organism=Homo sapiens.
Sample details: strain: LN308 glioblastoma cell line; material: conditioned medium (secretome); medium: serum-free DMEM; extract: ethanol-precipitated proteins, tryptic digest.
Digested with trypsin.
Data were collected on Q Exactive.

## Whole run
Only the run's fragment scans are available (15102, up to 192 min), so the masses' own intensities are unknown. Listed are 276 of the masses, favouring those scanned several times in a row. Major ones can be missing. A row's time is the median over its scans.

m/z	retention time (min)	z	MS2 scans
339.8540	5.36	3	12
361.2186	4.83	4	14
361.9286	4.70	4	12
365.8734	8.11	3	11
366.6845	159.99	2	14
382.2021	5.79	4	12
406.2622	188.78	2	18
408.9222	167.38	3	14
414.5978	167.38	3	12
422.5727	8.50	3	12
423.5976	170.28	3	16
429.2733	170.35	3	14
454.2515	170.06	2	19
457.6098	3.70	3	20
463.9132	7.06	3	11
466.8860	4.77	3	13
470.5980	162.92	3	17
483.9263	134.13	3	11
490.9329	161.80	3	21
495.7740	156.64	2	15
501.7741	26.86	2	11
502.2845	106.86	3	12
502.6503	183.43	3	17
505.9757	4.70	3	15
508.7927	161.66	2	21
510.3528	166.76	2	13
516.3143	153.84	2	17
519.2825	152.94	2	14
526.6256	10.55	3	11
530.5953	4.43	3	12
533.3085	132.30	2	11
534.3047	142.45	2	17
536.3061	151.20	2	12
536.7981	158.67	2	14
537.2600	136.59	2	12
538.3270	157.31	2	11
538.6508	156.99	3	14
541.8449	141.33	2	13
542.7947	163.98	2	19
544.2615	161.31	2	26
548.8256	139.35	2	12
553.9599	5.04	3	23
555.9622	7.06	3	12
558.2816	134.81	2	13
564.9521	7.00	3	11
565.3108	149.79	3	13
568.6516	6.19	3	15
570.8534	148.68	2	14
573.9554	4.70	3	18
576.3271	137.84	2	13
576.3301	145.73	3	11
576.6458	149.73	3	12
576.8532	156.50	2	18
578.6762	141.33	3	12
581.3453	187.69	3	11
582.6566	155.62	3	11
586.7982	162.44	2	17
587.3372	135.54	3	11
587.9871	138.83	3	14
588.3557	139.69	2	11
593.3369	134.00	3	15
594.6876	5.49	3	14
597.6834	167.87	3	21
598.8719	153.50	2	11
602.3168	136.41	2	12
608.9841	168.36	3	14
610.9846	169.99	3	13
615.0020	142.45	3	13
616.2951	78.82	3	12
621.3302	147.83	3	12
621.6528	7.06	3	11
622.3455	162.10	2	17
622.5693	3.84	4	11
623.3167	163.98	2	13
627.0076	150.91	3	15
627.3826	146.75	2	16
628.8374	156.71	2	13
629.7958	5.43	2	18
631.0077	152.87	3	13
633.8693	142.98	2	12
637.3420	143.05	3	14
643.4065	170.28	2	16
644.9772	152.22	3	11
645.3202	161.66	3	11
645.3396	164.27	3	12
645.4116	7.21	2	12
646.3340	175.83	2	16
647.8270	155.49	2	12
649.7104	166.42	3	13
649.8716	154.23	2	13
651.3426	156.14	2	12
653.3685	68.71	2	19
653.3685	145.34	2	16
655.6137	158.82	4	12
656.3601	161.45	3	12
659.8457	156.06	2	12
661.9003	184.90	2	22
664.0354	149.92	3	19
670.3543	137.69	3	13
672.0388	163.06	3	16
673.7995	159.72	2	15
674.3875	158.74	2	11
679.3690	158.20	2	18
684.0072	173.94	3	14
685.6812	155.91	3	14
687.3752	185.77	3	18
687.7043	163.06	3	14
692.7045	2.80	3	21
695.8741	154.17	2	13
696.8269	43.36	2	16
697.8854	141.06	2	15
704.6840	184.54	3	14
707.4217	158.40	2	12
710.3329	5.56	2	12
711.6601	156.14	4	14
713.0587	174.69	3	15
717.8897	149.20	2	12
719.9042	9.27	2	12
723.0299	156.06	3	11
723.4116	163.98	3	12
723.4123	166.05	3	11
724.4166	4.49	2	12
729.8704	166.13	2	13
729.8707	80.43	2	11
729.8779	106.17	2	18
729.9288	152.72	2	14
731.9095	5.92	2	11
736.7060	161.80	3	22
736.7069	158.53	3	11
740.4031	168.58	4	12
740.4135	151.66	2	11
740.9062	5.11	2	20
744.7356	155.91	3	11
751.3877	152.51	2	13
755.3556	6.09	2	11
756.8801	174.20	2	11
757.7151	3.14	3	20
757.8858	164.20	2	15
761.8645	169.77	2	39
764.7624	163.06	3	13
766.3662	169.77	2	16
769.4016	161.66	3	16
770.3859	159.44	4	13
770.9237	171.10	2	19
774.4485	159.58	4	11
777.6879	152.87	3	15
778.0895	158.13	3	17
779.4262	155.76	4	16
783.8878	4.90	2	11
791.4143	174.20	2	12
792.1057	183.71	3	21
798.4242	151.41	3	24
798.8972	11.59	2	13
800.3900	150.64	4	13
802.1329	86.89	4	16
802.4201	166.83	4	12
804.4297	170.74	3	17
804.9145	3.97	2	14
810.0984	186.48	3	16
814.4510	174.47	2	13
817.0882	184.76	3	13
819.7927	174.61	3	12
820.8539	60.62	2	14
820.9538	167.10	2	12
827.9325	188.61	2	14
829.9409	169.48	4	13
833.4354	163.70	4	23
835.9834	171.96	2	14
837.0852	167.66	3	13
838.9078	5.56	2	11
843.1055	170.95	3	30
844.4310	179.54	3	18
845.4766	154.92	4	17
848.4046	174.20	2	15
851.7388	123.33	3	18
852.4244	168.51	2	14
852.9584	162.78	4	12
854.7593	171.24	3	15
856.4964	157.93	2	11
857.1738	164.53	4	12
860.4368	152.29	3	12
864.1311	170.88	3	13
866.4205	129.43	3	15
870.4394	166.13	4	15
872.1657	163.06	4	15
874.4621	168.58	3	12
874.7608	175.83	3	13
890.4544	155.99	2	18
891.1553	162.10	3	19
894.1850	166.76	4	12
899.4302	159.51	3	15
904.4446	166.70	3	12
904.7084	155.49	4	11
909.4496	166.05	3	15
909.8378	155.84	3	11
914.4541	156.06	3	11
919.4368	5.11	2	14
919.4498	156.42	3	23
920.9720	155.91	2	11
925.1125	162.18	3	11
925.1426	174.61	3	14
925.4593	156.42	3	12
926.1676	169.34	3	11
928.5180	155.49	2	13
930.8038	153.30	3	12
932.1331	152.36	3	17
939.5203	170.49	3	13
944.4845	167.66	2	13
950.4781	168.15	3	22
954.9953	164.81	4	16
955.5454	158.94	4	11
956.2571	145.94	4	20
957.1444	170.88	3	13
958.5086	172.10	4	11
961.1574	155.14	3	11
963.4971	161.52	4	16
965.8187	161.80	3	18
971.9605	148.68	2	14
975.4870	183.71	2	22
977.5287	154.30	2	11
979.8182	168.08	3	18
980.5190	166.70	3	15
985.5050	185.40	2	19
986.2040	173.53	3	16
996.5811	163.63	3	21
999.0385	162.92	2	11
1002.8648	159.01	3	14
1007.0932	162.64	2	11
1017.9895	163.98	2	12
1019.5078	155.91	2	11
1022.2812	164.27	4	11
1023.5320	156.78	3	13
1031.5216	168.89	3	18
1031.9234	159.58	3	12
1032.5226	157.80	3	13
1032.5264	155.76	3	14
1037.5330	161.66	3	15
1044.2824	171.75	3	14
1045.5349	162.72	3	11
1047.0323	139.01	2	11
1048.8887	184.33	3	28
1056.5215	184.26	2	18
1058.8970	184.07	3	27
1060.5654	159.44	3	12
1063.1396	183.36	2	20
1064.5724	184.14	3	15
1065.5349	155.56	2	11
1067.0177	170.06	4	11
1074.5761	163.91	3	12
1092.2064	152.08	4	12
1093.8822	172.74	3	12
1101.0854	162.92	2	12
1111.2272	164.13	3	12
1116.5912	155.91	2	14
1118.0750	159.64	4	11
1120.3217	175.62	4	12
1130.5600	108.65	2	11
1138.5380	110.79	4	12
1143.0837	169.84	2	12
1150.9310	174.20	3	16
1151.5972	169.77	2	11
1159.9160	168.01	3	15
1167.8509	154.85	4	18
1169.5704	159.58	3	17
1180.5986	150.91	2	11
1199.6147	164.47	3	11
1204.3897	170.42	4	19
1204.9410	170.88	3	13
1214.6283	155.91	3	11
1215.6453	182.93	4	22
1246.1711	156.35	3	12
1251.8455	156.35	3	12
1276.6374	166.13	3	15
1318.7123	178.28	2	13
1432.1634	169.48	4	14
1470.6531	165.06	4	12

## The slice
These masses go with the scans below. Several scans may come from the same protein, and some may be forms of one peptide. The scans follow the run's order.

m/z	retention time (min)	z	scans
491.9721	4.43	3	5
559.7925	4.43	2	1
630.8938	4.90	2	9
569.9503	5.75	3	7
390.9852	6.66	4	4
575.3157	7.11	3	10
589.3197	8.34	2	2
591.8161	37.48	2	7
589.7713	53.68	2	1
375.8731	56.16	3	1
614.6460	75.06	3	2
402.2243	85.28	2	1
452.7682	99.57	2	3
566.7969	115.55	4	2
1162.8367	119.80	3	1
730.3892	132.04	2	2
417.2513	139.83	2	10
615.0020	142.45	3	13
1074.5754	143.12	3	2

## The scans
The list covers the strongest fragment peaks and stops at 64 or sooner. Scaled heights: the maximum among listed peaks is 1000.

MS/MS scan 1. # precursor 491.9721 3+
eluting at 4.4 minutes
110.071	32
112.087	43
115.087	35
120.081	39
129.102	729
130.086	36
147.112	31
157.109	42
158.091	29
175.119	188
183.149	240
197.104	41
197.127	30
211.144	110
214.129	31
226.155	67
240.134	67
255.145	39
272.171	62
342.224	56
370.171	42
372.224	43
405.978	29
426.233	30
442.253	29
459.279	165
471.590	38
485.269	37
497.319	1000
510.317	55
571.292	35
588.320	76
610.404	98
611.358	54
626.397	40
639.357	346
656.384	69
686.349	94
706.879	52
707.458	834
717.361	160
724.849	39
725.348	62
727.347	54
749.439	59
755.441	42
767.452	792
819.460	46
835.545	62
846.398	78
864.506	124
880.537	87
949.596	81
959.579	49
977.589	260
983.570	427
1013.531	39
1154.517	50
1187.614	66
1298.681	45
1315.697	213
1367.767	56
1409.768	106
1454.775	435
Interpreted peaks: y1 +R = 175.12, y2 +P = 272.17, y4 +PK = 497.32, y5 +L = 610.40, y6 +P = 707.46, y7 +K = 835.55, b2 +GR = 214.13, b3 +K = 342.22, b5 +PA = 510.32, b6 +E = 639.36, b7 +K = 767.45, b8 +P = 864.51, b9 +L = 977.59, y1-18 = 157.11, y1-17 = 158.09, y2-17 = 255.15, b2-17 = 197.10, b7-18 = 749.44, b9-18 = 959.58, a6 = 611.36, a9 = 949.60, internal PL-28 = 183.15, internal PL = 211.14, internal KP = 226.16, internal KPAE = 426.23, R-17 immonium = 112.09
Peptide: GRKPAEKPLPKPR
Estimated confidence: secure, 99%
Runners-up: none close
Protein: Hepatoma-derived growth factor-related protein 2 (HDGFL2, Q7Z4V5)

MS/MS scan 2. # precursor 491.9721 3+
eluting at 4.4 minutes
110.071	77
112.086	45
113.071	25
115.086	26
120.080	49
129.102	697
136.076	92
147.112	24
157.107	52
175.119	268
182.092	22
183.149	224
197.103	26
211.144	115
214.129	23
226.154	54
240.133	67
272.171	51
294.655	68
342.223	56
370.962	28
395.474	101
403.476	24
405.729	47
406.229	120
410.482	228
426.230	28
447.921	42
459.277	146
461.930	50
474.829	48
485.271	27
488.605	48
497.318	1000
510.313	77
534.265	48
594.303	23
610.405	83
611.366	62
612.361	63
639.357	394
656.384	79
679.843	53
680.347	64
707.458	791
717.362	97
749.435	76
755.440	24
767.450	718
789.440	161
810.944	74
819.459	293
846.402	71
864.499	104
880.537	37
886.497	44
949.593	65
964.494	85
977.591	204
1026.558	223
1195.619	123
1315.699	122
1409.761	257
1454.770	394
The same precursor as scan 1 and at about the same time. The peaks in common include that scan's b7, b8, b9, y1, y2, y4, y5 and y6.
Interpreted peaks: y1 +R = 175.12, y2 +P = 272.17, y4 +PK = 497.32, y5 +L = 610.41, y6 +P = 707.46, b2 +GR = 214.13, b3 +K = 342.22, b5 +PA = 510.31, b6 +E = 639.36, b7 +K = 767.45, b8 +P = 864.50, b9 +L = 977.59, y1-18 = 157.11, b2-17 = 197.10, b7-18 = 749.44, a9 = 949.59, internal PL-28 = 183.15, internal PL = 211.14, internal KP = 226.15, internal KPAE = 426.23, R-17 immonium = 112.09
Peptide: GRKPAEKPLPKPR
Estimated confidence: secure, 99%
Runners-up: none close
Protein: Hepatoma-derived growth factor-related protein 2 (HDGFL2, Q7Z4V5)

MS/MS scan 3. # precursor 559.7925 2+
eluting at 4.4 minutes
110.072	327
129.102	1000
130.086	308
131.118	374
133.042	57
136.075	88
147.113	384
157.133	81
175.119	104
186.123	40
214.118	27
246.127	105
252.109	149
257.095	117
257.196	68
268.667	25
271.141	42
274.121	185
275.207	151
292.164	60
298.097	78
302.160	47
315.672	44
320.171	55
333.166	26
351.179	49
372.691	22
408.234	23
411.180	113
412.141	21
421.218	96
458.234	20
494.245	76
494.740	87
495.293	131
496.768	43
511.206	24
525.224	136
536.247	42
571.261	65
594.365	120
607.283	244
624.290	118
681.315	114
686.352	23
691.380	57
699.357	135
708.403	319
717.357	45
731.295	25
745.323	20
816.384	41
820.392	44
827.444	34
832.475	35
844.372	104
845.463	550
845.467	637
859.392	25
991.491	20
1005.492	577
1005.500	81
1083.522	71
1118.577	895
Interpreted peaks: y1 +K = 147.11, y2 +K = 275.21, y4 +GY = 495.29, y5 +V = 594.37, y6 +N = 708.40, y7 +H = 845.46, y8 +C[+57.0215] = 1005.49, b2 +LC[+57.0215] = 274.12, b3 +H = 411.18, b4 +N = 525.22, b5 +V = 624.29, b6 +G = 681.32, b7 +Y = 844.37, y1-18 = 129.10, y1-17 = 130.09, y2-18 = 257.20, y6-17 = 691.38, y8-17^2 = 494.74, a2 = 246.13, a7 = 816.38, precursor = 1118.58, internal NV-28 = 186.12, internal NV = 214.12, internal HN = 252.11, internal NVG = 271.14, internal YK = 292.16, internal C[+57.0215]H = 298.10, internal HNV = 351.18, internal C[+57.0215]HN = 412.14, internal C[+57.0215]HNV = 511.21, H immonium = 110.07, C(cam) immonium = 133.04, Y immonium = 136.08
Peptide: LC[+57.0215]HNVGYKK
Estimated confidence: secure, 99%
Runners-up: none close
Protein: Secreted frizzled-related protein 1 (SFRP1, Q8N474)

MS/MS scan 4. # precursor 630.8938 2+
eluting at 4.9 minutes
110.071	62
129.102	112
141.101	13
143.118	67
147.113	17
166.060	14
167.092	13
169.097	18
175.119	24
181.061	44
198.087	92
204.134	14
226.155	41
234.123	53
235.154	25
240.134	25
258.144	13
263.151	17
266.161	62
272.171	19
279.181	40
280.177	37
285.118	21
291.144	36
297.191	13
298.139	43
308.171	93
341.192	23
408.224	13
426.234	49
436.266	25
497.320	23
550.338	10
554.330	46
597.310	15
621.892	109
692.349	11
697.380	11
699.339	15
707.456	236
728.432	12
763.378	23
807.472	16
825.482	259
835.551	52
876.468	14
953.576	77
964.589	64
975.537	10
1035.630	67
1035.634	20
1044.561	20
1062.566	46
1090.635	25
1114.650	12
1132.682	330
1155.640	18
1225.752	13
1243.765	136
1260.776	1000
Compared with scan 1, this peptide measures about 213.12 Da lighter. Shared peaks include scan 1's y1, y2, y4, y6 and y7. Moved by the same mass: that scan's b5 to 297.19 (b3 here), b6 to 426.23 (b4 here), b7 to 554.33 (b5 here).
Interpreted peaks: y1 +R = 175.12, y2 +P = 272.17, y4 +PK = 497.32, y6 +PL = 707.46, y7 +K = 835.55, y8 +E = 964.59, y9 +A = 1035.63, y10 +P = 1132.68, b2 +KP = 226.16, b3 +A = 297.19, b4 +E = 426.23, b5 +K = 554.33, b3-18 = 279.18, b4-18 = 408.22, precursor-18^2 = 621.89, precursor = 1260.78, internal PAE = 298.14
Peptide: KPAEKPLPKPR
Estimated confidence: secure, 99%
Runners-up: none close
Protein: Hepatoma-derived growth factor-related protein 2 (HDGFL2, Q7Z4V5)

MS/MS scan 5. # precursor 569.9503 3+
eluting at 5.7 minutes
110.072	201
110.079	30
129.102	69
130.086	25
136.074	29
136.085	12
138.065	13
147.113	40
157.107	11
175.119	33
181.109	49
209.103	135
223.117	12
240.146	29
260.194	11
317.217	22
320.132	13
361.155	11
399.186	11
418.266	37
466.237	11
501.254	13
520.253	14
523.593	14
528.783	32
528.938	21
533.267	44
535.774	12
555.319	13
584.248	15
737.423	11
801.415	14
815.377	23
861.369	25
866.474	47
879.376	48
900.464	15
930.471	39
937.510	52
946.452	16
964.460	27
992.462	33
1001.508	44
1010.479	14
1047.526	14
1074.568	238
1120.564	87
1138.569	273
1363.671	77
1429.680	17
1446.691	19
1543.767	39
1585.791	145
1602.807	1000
Interpreted peaks: y1 +R = 175.12, y5 = 533.27, y14 = 1363.67, b14 = 1446.69, y1-18 = 157.11, y9-18 = 930.47, y9-17^2 = 466.24, b14-17 = 1429.68
Peptide: [+57.0215]-RMFGGPGTASRPSSSR
Estimated confidence: outside chance, 30%
Runners-up: RM[+57.0215]FGGPGTASRPSSSR [outside chance, 10%]
These differ only in where the modification sits.
Protein: Vimentin (VIM, P08670), if the peptide is right

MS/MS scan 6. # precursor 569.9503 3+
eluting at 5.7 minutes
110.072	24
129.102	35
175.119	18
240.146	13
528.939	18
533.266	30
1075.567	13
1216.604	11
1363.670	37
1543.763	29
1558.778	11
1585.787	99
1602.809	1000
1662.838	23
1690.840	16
Interpreted peaks: y1 +R = 175.12, y5 = 533.27, y13 = 1216.60, y14 +F = 1363.67
Peptide: [+57.0215]-RMFGGPGTASRPSSSR
Estimated confidence: outside chance, 35%
Runners-up: none close
Protein: Vimentin (VIM, P08670), if the peptide is right

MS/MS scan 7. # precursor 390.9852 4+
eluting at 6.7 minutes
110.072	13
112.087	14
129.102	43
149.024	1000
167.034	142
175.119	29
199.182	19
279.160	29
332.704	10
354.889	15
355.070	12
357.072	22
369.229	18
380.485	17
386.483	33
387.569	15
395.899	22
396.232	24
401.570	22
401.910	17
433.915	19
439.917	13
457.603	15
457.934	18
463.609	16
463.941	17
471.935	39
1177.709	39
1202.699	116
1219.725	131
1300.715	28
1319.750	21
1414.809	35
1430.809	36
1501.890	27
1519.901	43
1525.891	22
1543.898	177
Interpreted peaks: y1 +R = 175.12, y3 +PP = 369.23, y9 = 1219.73, y5-17^2 = 332.70, y9-17 = 1202.70, y11-17 = 1430.81, a2 = 199.18, precursor-18^4 = 386.48, R-17 immonium = 112.09
Peptide: IIDRRPERRPPR
Estimated confidence: probable, 90%
Runners-up: none close
Protein: SERPINE1 mRNA-binding protein 1 (SERBP1, Q8NC51)

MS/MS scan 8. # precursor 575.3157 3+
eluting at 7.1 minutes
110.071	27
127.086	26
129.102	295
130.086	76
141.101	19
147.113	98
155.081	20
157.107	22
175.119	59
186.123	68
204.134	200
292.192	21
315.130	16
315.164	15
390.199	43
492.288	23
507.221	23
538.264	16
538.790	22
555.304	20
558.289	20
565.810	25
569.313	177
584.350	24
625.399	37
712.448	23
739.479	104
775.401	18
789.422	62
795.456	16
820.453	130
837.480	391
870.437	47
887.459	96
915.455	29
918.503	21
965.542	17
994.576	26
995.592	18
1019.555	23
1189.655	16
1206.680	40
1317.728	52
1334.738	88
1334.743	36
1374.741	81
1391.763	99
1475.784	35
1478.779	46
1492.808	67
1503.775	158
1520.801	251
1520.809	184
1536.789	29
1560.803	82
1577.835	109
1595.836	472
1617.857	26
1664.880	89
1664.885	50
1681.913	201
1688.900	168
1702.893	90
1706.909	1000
Interpreted peaks: y1 +K = 147.11, y2 +G = 204.13, y4 +GE = 390.20, y8 = 887.46, b5 = 625.40, b7 +PD = 837.48, b8 +Q = 965.54, b10 +QL = 1206.68, b11 +Q = 1334.74, b12 +G = 1391.76, b13 +E = 1520.80, b14 +G = 1577.84, b14^2 = 789.42, y1-18 = 129.10, y1-17 = 130.09, y2-18 = 186.12, y3-18 = 315.16, y8-17 = 870.44, b7-17 = 820.45, b9-17^2 = 538.79, b10-17 = 1189.66, b11-17 = 1317.73, b12-17 = 1374.74, b13-17 = 1503.78, b14-17 = 1560.80, a13 = 1492.81, precursor-18^3 = 569.31, internal QGE = 315.13
Peptide: RVGRRPDQQLQGEGK
Estimated confidence: secure, 99%
Runners-up: none close
Protein: SERPINE1 mRNA-binding protein 1 (SERBP1, Q8NC51)

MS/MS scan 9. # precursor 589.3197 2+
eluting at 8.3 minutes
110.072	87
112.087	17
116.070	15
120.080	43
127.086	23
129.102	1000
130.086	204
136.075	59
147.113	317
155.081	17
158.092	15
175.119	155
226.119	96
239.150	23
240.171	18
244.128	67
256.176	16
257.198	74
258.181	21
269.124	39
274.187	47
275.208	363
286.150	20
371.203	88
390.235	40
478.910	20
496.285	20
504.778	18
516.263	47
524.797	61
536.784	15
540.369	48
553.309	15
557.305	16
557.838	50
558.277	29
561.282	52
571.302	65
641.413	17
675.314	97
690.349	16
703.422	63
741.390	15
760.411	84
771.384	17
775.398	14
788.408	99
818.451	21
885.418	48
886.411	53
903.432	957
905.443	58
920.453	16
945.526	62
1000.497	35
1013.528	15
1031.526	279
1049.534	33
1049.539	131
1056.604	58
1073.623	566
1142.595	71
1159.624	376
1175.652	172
Interpreted peaks: y1 +K = 147.11, y2 +K = 275.21, y3 +D = 390.24, y8^2 = 524.80, b2 +ER = 286.15, b4 +FQ = 561.28, b5 +N = 675.31, b6 +L = 788.41, b7 +D = 903.43, b8 +K = 1031.53, b8^2 = 516.26, y1-18 = 129.10, y1-17 = 130.09, y2-18 = 257.20, y2-17 = 258.18, b2-17 = 269.12, b6-17 = 771.38, b7-18 = 885.42, b7-17 = 886.41, a6 = 760.41, internal DK = 244.13, R-17 immonium = 112.09, F immonium = 120.08
Peptide: ERFQNLDKK
Estimated confidence: secure, 99%
Runners-up: none close
Protein: Actin-related protein 2/3 complex subunit 1B (ARPC1B, O15143)

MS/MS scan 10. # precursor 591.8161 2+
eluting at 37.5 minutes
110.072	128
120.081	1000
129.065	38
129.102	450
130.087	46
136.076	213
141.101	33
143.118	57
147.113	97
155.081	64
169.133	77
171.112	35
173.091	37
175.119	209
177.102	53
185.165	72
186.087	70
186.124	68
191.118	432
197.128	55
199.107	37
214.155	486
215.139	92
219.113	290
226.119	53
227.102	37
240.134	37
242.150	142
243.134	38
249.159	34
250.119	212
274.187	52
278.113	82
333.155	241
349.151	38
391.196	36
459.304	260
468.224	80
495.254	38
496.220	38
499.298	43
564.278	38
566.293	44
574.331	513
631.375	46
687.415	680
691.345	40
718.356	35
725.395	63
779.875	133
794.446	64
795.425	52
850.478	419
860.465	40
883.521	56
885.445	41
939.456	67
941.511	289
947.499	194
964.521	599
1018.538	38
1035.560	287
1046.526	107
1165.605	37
Interpreted peaks: y1 +R = 175.12, y2 +V = 274.19, y3 +K[+57.0215] = 459.30, y4 +D = 574.33, y5 +I = 687.42, y6 +Y = 850.48, y7 +N = 964.52, y8 +A = 1035.56, b2 +FA = 219.11, b3 +N = 333.16, b4 +Y = 496.22, y7-17 = 947.50, y8-17 = 1018.54, a2 = 191.12, a4 = 468.22, internal AN = 186.09, internal NY-28 = 250.12, internal NY = 278.11, internal ANY = 349.15, internal NYI = 391.20, F immonium = 120.08, Y immonium = 136.08
Peptide: FANYIDK[+57.0215]VR
Estimated confidence: favoured, 75%
Runners-up: none close
Protein: Vimentin (VIM, P08670), if the peptide is right

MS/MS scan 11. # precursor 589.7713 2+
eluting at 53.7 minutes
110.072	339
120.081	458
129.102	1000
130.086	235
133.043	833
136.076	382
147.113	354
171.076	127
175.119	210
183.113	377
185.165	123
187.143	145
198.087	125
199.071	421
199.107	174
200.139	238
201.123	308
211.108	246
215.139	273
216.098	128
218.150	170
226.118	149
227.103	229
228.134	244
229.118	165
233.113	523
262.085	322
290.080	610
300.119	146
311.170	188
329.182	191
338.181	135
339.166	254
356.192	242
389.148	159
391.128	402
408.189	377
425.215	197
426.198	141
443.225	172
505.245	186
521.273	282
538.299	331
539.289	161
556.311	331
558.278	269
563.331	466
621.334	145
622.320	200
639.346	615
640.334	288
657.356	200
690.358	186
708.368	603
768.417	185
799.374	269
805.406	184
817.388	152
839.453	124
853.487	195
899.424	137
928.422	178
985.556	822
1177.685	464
Interpreted peaks: y2 +VD = 233.11, b2 +QV = 228.13, b3 +Q = 356.19, b4 +S = 443.23, b5 +L = 556.31, b6 +T = 657.36, b7 +C[+57.0215] = 817.39, b2-17 = 211.11, b3-18 = 338.18, b3-17 = 339.17, b4-18 = 425.22, b4-17 = 426.20, b5-18 = 538.30, b5-17 = 539.29, b6-18 = 639.35, b6-17 = 640.33, b7-18 = 799.37, b8-18 = 928.42, a2 = 200.14, internal QSL-18 = 311.17, internal QSL = 329.18, internal C[+57.0215]EV = 389.15, internal TC[+57.0215]E = 391.13, C(cam) immonium = 133.04
Peptide: QVQSLTC[+57.0215]EVD
Estimated confidence: secure, 99%
Runners-up: none close
Protein: Vimentin (VIM, P08670)

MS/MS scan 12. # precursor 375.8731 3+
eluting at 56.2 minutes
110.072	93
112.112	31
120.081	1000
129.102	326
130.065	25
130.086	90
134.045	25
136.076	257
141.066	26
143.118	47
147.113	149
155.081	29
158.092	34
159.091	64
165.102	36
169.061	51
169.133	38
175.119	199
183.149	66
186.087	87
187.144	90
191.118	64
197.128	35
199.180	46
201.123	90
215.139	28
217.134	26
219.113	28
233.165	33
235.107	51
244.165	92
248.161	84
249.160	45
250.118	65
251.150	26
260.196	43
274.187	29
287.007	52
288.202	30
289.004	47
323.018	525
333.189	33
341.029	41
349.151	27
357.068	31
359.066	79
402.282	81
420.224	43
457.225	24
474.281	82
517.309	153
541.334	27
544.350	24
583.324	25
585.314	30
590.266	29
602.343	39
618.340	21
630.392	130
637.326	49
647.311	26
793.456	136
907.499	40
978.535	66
Interpreted peaks: y1 +R = 175.12, y2 +V = 274.19, y3 +K = 402.28, y4 +D = 517.31, y5 +I = 630.39, y6 +Y = 793.46, y7 +N = 907.50, y8 +A = 978.54, b2 +FA = 219.11, y1-17 = 158.09, a2 = 191.12, internal AN = 186.09, internal ANY = 349.15, F immonium = 120.08, Y immonium = 136.08
Peptide: FANYIDKVR
Estimated confidence: secure, 99%
Runners-up: none close
Protein: Vimentin (VIM, P08670)

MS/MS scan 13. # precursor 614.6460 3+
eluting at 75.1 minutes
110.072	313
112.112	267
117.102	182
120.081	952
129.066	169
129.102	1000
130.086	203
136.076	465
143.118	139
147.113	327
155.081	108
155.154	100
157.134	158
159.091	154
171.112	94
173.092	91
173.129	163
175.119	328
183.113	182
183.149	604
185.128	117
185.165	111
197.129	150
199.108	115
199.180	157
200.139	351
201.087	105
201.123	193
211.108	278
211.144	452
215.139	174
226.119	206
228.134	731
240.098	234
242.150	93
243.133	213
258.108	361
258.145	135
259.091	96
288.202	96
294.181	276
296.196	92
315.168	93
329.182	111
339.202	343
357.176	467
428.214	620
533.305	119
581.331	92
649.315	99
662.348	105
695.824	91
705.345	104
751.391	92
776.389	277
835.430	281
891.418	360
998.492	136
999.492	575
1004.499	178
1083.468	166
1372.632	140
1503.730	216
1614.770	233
Interpreted peaks: y1 +R = 175.12, y4 +TKE = 533.31, y5 +E = 662.35, y6 +N = 776.39, y7 +D = 891.42, y8 +L = 1004.50, y11^2 +EEQ = 695.82, y12 +L = 1503.73, b2 +[+26.0157]-IA = 211.14, b3 +Q = 339.20, b5 +LE = 581.33, y11-18 = 1372.63, y13-17 = 1614.77, a1 = 112.11, a2 = 183.15, internal QLD = 357.18
Peptide: [+26.0157]-IAQLEEQLDNETKER
Estimated confidence: probable, 85%
Runners-up: none close
Protein: Myosin-9 (MYH9, P35579)

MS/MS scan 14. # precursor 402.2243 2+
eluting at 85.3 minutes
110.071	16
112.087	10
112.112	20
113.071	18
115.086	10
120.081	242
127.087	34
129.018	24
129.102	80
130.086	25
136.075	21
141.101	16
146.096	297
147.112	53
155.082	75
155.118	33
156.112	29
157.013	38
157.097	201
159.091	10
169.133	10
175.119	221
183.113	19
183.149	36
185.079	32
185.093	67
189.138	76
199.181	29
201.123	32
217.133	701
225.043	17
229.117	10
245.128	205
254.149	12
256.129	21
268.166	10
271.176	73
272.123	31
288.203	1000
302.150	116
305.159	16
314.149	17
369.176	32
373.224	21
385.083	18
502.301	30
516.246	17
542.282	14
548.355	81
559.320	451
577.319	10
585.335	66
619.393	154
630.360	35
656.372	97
Interpreted peaks: y1 +R = 175.12, y2 +I = 288.20, y4 +VD = 502.30, y5 +G = 559.32, y6 +A = 630.36, b2 +[+26.0157]-FA = 245.13, b3 +G = 302.15, b5 +VD = 516.25, y2-17 = 271.18, a1 = 146.10, a2 = 217.13, internal GV-28 = 129.10, internal GV = 157.10, internal DI-28 = 201.12, internal DI = 229.12, internal GVD = 272.12, R-17 immonium = 112.09, F immonium = 120.08
Peptide: [+26.0157]-FAGVDIR
Estimated confidence: favoured, 75%
Runners-up: none close
Protein: Small ribosomal subunit protein uS9 (RPS16, P62249), if the peptide is right

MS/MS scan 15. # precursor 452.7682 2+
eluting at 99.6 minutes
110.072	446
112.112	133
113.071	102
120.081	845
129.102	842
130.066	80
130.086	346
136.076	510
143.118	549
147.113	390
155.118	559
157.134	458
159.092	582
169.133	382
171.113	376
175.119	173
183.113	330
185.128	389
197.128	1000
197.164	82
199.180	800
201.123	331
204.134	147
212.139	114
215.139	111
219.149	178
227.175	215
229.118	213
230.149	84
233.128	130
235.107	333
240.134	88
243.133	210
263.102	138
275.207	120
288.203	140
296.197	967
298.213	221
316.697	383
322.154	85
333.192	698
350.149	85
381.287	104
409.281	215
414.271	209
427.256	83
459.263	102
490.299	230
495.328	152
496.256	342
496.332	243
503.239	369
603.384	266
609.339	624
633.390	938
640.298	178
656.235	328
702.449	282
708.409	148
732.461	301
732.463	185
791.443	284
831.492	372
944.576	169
Interpreted peaks: y1 +K = 147.11, y2 +W = 333.19, y3 +Y = 496.26, y4 +L = 609.34, y5 +V = 708.41, b2 +[+26.0157]-LG = 197.13, b3 +V = 296.20, b4 +L = 409.28, y1-18 = 129.10, y1-17 = 130.09, a1 = 112.11, a2 = 169.13, a4 = 381.29, Y immonium = 136.08, W immonium = 159.09
Peptide: [+26.0157]-LGVLYWK
Estimated confidence: favoured, 70%
Runners-up: none close
Protein: Acireductone dioxygenase (ADI1, Q9BV57), if the peptide is right

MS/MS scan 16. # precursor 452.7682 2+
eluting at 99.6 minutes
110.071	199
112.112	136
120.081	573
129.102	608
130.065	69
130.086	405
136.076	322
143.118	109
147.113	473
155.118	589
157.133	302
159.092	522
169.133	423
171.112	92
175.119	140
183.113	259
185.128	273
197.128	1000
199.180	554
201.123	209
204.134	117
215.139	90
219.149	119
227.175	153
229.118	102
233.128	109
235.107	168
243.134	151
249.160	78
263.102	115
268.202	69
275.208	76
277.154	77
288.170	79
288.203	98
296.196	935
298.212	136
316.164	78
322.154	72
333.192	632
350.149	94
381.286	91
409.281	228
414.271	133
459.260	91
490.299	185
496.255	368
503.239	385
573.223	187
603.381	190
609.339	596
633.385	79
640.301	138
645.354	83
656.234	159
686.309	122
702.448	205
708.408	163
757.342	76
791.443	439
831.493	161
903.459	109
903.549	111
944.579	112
Interpreted peaks: y1 +K = 147.11, y2 +W = 333.19, y3 +Y = 496.26, y4 +L = 609.34, y5 +V = 708.41, b2 +[+26.0157]-LG = 197.13, b3 +V = 296.20, b4 +L = 409.28, y1-18 = 129.10, y1-17 = 130.09, y2-17 = 316.16, a1 = 112.11, a2 = 169.13, a3 = 268.20, a4 = 381.29, internal LY-28 = 249.16, internal LY = 277.15, internal YW-28 = 322.15, internal YW = 350.15, Y immonium = 136.08, W immonium = 159.09
Peptide: [+26.0157]-LGVLYWK
Estimated confidence: uncertain, 55%
Runners-up: none close
Protein: Acireductone dioxygenase (ADI1, Q9BV57), if the peptide is right

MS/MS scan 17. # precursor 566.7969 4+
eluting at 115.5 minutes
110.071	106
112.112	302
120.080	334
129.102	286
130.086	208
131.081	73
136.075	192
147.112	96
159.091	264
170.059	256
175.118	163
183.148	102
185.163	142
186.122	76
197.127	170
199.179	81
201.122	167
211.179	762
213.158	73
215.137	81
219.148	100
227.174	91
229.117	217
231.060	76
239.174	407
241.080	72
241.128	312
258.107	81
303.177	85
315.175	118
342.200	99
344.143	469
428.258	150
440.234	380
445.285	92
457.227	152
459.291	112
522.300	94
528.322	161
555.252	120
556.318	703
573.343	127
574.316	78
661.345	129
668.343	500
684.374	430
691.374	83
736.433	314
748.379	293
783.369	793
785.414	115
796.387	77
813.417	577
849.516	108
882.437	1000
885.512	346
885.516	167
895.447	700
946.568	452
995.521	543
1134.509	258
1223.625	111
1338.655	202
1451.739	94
Interpreted peaks: y1 +R = 175.12, y2 +Q = 303.18, y3 +H = 440.23, y5 +LD = 668.34, y6 +D = 783.37, y7 +V = 882.44, y8 +L = 995.52, y10 +DL = 1223.63, y11 +D = 1338.66, y12 +L = 1451.74, b2 +[+57.0215]-TR = 315.18, b3 +L = 428.26, b4 +Q = 556.32, b5 +Q = 684.37, b6 +E = 813.42, b6-17 = 796.39, a1 = 131.08, a4 = 528.32, internal DLL = 342.20, internal LDD = 344.14, internal LDDL = 457.23, H immonium = 110.07
Peptide: [+57.0215]-TRLQQELDDLLVDLDHQR
Estimated confidence: favoured, 75%
Runners-up: none close
Protein: Myosin-9 (MYH9, P35579), if the peptide is right

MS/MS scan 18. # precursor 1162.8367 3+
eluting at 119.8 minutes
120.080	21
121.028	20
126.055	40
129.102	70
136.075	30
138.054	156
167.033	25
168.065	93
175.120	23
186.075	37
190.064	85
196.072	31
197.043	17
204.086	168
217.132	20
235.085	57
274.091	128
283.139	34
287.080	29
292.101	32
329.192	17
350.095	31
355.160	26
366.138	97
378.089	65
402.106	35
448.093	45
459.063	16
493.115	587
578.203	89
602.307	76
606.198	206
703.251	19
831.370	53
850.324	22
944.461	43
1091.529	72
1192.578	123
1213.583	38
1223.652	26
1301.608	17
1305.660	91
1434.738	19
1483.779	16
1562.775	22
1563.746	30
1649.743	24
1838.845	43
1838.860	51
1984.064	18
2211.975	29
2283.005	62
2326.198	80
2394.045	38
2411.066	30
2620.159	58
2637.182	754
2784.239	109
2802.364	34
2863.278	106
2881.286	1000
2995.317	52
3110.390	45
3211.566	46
Interpreted peaks: y1 +R = 175.12, y3 +GP = 329.19, y5 +LC[+57.0215] = 602.31, y7 +ND = 831.37, y8 +I = 944.46, y9 +F = 1091.53, y10 +T = 1192.58, y11 +L = 1305.66, y13 +EK = 1562.78, y18 = 2211.98, y19 +A = 2283.01, y20 +Q = 2411.07, y22 +PE = 2637.18, y23 +F = 2784.24, y24 +P = 2881.29, b2 +[+57.0215]-C[+57.0215]C[+57.0215] = 378.09, b3 +D = 493.12, b4 +L = 606.20, b5 +P = 703.25, b6 +F = 850.32, y20-17 = 2394.05, y22-17 = 2620.16, y24-18 = 2863.28, a1 = 190.06, a2 = 350.10, a4 = 578.20, internal PEQ = 355.16, F immonium = 120.08
Peptide: [+57.0215]-C[+57.0215]C[+57.0215]DLPFPEQAC[+57.0215]C[+57.0215]AEEEKLTFINDLC[+57.0215]GPR
Estimated confidence: probable, 90%
Runners-up: none close
Protein: Extracellular matrix protein 1 (ECM1, Q16610)

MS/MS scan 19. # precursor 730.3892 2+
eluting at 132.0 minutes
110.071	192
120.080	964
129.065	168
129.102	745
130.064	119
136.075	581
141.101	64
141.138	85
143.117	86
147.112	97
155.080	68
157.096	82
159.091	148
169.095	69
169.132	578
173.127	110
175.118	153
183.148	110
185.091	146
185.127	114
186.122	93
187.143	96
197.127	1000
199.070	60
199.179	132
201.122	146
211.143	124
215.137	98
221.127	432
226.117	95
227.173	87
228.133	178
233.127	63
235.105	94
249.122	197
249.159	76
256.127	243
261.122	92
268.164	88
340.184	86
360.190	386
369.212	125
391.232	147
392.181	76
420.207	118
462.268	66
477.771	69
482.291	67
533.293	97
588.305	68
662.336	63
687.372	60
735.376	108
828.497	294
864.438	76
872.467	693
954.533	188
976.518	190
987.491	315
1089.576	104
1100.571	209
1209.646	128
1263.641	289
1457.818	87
Interpreted peaks: y1 +K = 147.11, y4 +SEG = 420.21, y5 +L = 533.29, y6 +E = 662.34, y8 +PL = 872.47, y9 +D = 987.49, y10 +L = 1100.57, y11 +Y = 1263.64, b2 +[+26.0157]-VA = 197.13, b3 +Y = 360.19, b5 +LD = 588.31, y1-18 = 129.10, y2-18 = 186.12, a2 = 169.13, internal PLE = 340.18, internal YLD = 392.18, Y immonium = 136.08
Peptide: [+26.0157]-VAYLDPLELSEGK
Estimated confidence: probable, 85%
Runners-up: none close
Protein: Basal cell adhesion molecule (BCAM, P50895)

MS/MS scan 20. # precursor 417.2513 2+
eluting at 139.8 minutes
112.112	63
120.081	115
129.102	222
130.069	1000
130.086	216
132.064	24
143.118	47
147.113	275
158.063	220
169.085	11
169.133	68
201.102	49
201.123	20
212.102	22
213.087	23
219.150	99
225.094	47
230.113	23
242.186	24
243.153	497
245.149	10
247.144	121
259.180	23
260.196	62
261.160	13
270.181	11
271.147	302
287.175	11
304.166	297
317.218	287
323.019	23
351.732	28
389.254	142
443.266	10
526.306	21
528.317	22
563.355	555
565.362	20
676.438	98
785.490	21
Interpreted peaks: y1 +K = 147.11, y2 +I = 260.20, y3 +G = 317.22, y5 +FV = 563.36, y6 +I = 676.44, b1 +[+26.0157]-M = 158.06, b2 +I = 271.15, y1-18 = 129.10, y1-17 = 130.09, y2-18 = 242.19, a1 = 130.07, a2 = 243.15, internal FV-28 = 219.15, internal FV = 247.14, internal IF = 261.16, internal VGI = 270.18, internal FVG = 304.17, F immonium = 120.08
Peptide: [+26.0157]-MIFVGIK
Estimated confidence: probable, 90%
Runners-up: none close
Protein: Cytochrome c (CYCS, P99999)

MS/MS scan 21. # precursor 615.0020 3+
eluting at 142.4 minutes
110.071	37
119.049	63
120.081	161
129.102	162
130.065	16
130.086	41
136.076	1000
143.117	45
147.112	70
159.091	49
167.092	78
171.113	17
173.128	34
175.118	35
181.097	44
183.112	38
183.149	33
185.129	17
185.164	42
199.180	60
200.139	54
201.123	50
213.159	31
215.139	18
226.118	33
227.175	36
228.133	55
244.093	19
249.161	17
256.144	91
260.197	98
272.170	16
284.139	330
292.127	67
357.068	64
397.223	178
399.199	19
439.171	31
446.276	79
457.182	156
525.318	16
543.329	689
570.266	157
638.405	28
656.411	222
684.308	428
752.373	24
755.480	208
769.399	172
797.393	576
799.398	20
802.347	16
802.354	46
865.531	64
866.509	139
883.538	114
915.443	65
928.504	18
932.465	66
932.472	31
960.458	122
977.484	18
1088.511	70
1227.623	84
Interpreted peaks: nothing assigned
Peptide: no reliable match

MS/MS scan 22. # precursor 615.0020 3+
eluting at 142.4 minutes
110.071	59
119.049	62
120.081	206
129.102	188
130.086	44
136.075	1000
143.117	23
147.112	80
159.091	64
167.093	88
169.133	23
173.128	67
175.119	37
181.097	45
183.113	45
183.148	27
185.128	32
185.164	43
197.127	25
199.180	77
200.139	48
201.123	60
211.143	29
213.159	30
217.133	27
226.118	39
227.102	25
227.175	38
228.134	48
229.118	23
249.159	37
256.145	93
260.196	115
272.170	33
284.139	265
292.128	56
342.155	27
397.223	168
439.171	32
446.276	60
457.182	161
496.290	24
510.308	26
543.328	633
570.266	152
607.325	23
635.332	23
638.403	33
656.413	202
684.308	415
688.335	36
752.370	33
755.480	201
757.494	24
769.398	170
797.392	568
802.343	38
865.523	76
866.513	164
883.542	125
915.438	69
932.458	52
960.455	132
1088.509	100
Interpreted peaks: nothing assigned
Peptide: no reliable match

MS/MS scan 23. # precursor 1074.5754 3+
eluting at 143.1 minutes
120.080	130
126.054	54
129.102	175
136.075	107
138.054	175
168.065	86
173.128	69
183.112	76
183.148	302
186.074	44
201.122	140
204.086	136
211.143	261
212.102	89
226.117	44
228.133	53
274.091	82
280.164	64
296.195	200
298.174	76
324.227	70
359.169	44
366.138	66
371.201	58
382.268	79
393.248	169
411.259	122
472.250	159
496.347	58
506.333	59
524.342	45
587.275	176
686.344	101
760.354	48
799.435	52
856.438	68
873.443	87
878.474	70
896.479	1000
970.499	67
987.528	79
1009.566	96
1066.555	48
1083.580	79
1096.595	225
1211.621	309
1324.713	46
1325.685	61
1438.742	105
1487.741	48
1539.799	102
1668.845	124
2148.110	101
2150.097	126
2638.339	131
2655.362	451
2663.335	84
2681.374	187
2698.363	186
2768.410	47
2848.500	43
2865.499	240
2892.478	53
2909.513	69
Interpreted peaks: y3 +HSK = 371.20, y4 +T = 472.25, y5 +D = 587.28, y6 +V = 686.34, y7 +L = 799.44, y8 +P = 896.48, y9 +L = 1009.57, y10 +S = 1096.60, y11 +D = 1211.62, y12 +L = 1324.71, y13 +N = 1438.74, y14 +T = 1539.80, y15 +E = 1668.85, y19^2 = 1083.58, y24 = 2698.36, b2 +IS = 201.12, b4 +LP = 411.26, b5 +L = 524.34, y1-18 = 129.10, y8-18 = 878.47, y19-18 = 2148.11, b2-18 = 183.11, b3-18 = 296.20, b4-18 = 393.25, b5-18 = 506.33, a2 = 173.13, a5 = 496.35, internal LP-28 = 183.15, internal LP = 211.14, internal PN = 212.10, internal LN = 228.13, internal SLP-18 = 280.16, internal SLP = 298.17, internal LPL = 324.23, internal PNF = 359.17, F immonium = 120.08
Peptide: ISLPLPNFSSLNLR[+0.9840]ETNLDSLPLVDTHSK
Estimated confidence: uncertain, 50%
Runners-up: ISLPLPNFSSLN[+0.9840]LRETNLDSLPLVDTHSK [outside chance, 30%]; ISLPLPN[+0.9840]FSSLNLRETNLDSLPLVDTHSK [outside chance, 10%]
These differ only in where the modification sits.
Protein: Vimentin (VIM, P08670)

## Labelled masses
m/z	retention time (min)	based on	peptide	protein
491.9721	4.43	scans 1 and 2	GRKPAEKPLPKPR	HDGFL2
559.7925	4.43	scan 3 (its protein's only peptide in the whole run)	LC[+57.0215]HNVGYKK	SFRP1 (rests on one peptide)
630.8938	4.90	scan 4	KPAEKPLPKPR	HDGFL2
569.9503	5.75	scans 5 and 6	[+57.0215]-RMFGGPGTASRPSSSR (only a guess)	VIM, if the peptide is right
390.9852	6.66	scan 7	IIDRRPERRPPR	SERBP1
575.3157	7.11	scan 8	RVGRRPDQQLQGEGK	SERBP1
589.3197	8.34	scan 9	ERFQNLDKK	ARPC1B
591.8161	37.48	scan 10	FANYIDK[+57.0215]VR (uncertain)	VIM, if the peptide is right
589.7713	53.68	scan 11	QVQSLTC[+57.0215]EVD	VIM
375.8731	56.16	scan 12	FANYIDKVR	VIM
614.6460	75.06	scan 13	[+26.0157]-IAQLEEQLDNETKER	MYH9
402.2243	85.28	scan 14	[+26.0157]-FAGVDIR (uncertain)	RPS16, if the peptide is right
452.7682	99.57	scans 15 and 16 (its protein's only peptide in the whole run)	[+26.0157]-LGVLYWK (uncertain)	ADI1, if the peptide is right (rests on one peptide)
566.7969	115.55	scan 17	[+57.0215]-TRLQQELDDLLVDLDHQR (uncertain)	MYH9, if the peptide is right
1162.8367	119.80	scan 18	[+57.0215]-C[+57.0215]C[+57.0215]DLPFPEQAC[+57.0215]C[+57.0215]AEEEKLTFINDLC[+57.0215]GPR	ECM1
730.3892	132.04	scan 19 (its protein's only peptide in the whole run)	[+26.0157]-VAYLDPLELSEGK	BCAM (rests on one peptide)
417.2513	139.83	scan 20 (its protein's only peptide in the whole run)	[+26.0157]-MIFVGIK	CYCS (rests on one peptide)
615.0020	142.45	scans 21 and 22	no label	-
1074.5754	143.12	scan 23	ISLPLPNFSSLNLR[+0.9840]ETNLDSLPLVDTHSK (site uncertain)	VIM

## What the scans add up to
- Scans 1, 2 and 4: 2 peptides of Hepatoma-derived growth factor-related protein 2 (HDGFL2, Q7Z4V5). These scans cover residues 276-288 of its 671 residues.
- Scans 7 and 8: 2 peptides of SERPINE1 mRNA-binding protein 1 (SERBP1, Q8NC51). These scans cover residues 108-134 of its 408 residues.
- Scans 11, 12 and 23: 3 peptides of Vimentin (VIM, P08670). These scans cover residues 114-122, 322-331 and 411-439 of its 466 residues. Scans 5, 6 and 10 may belong here too.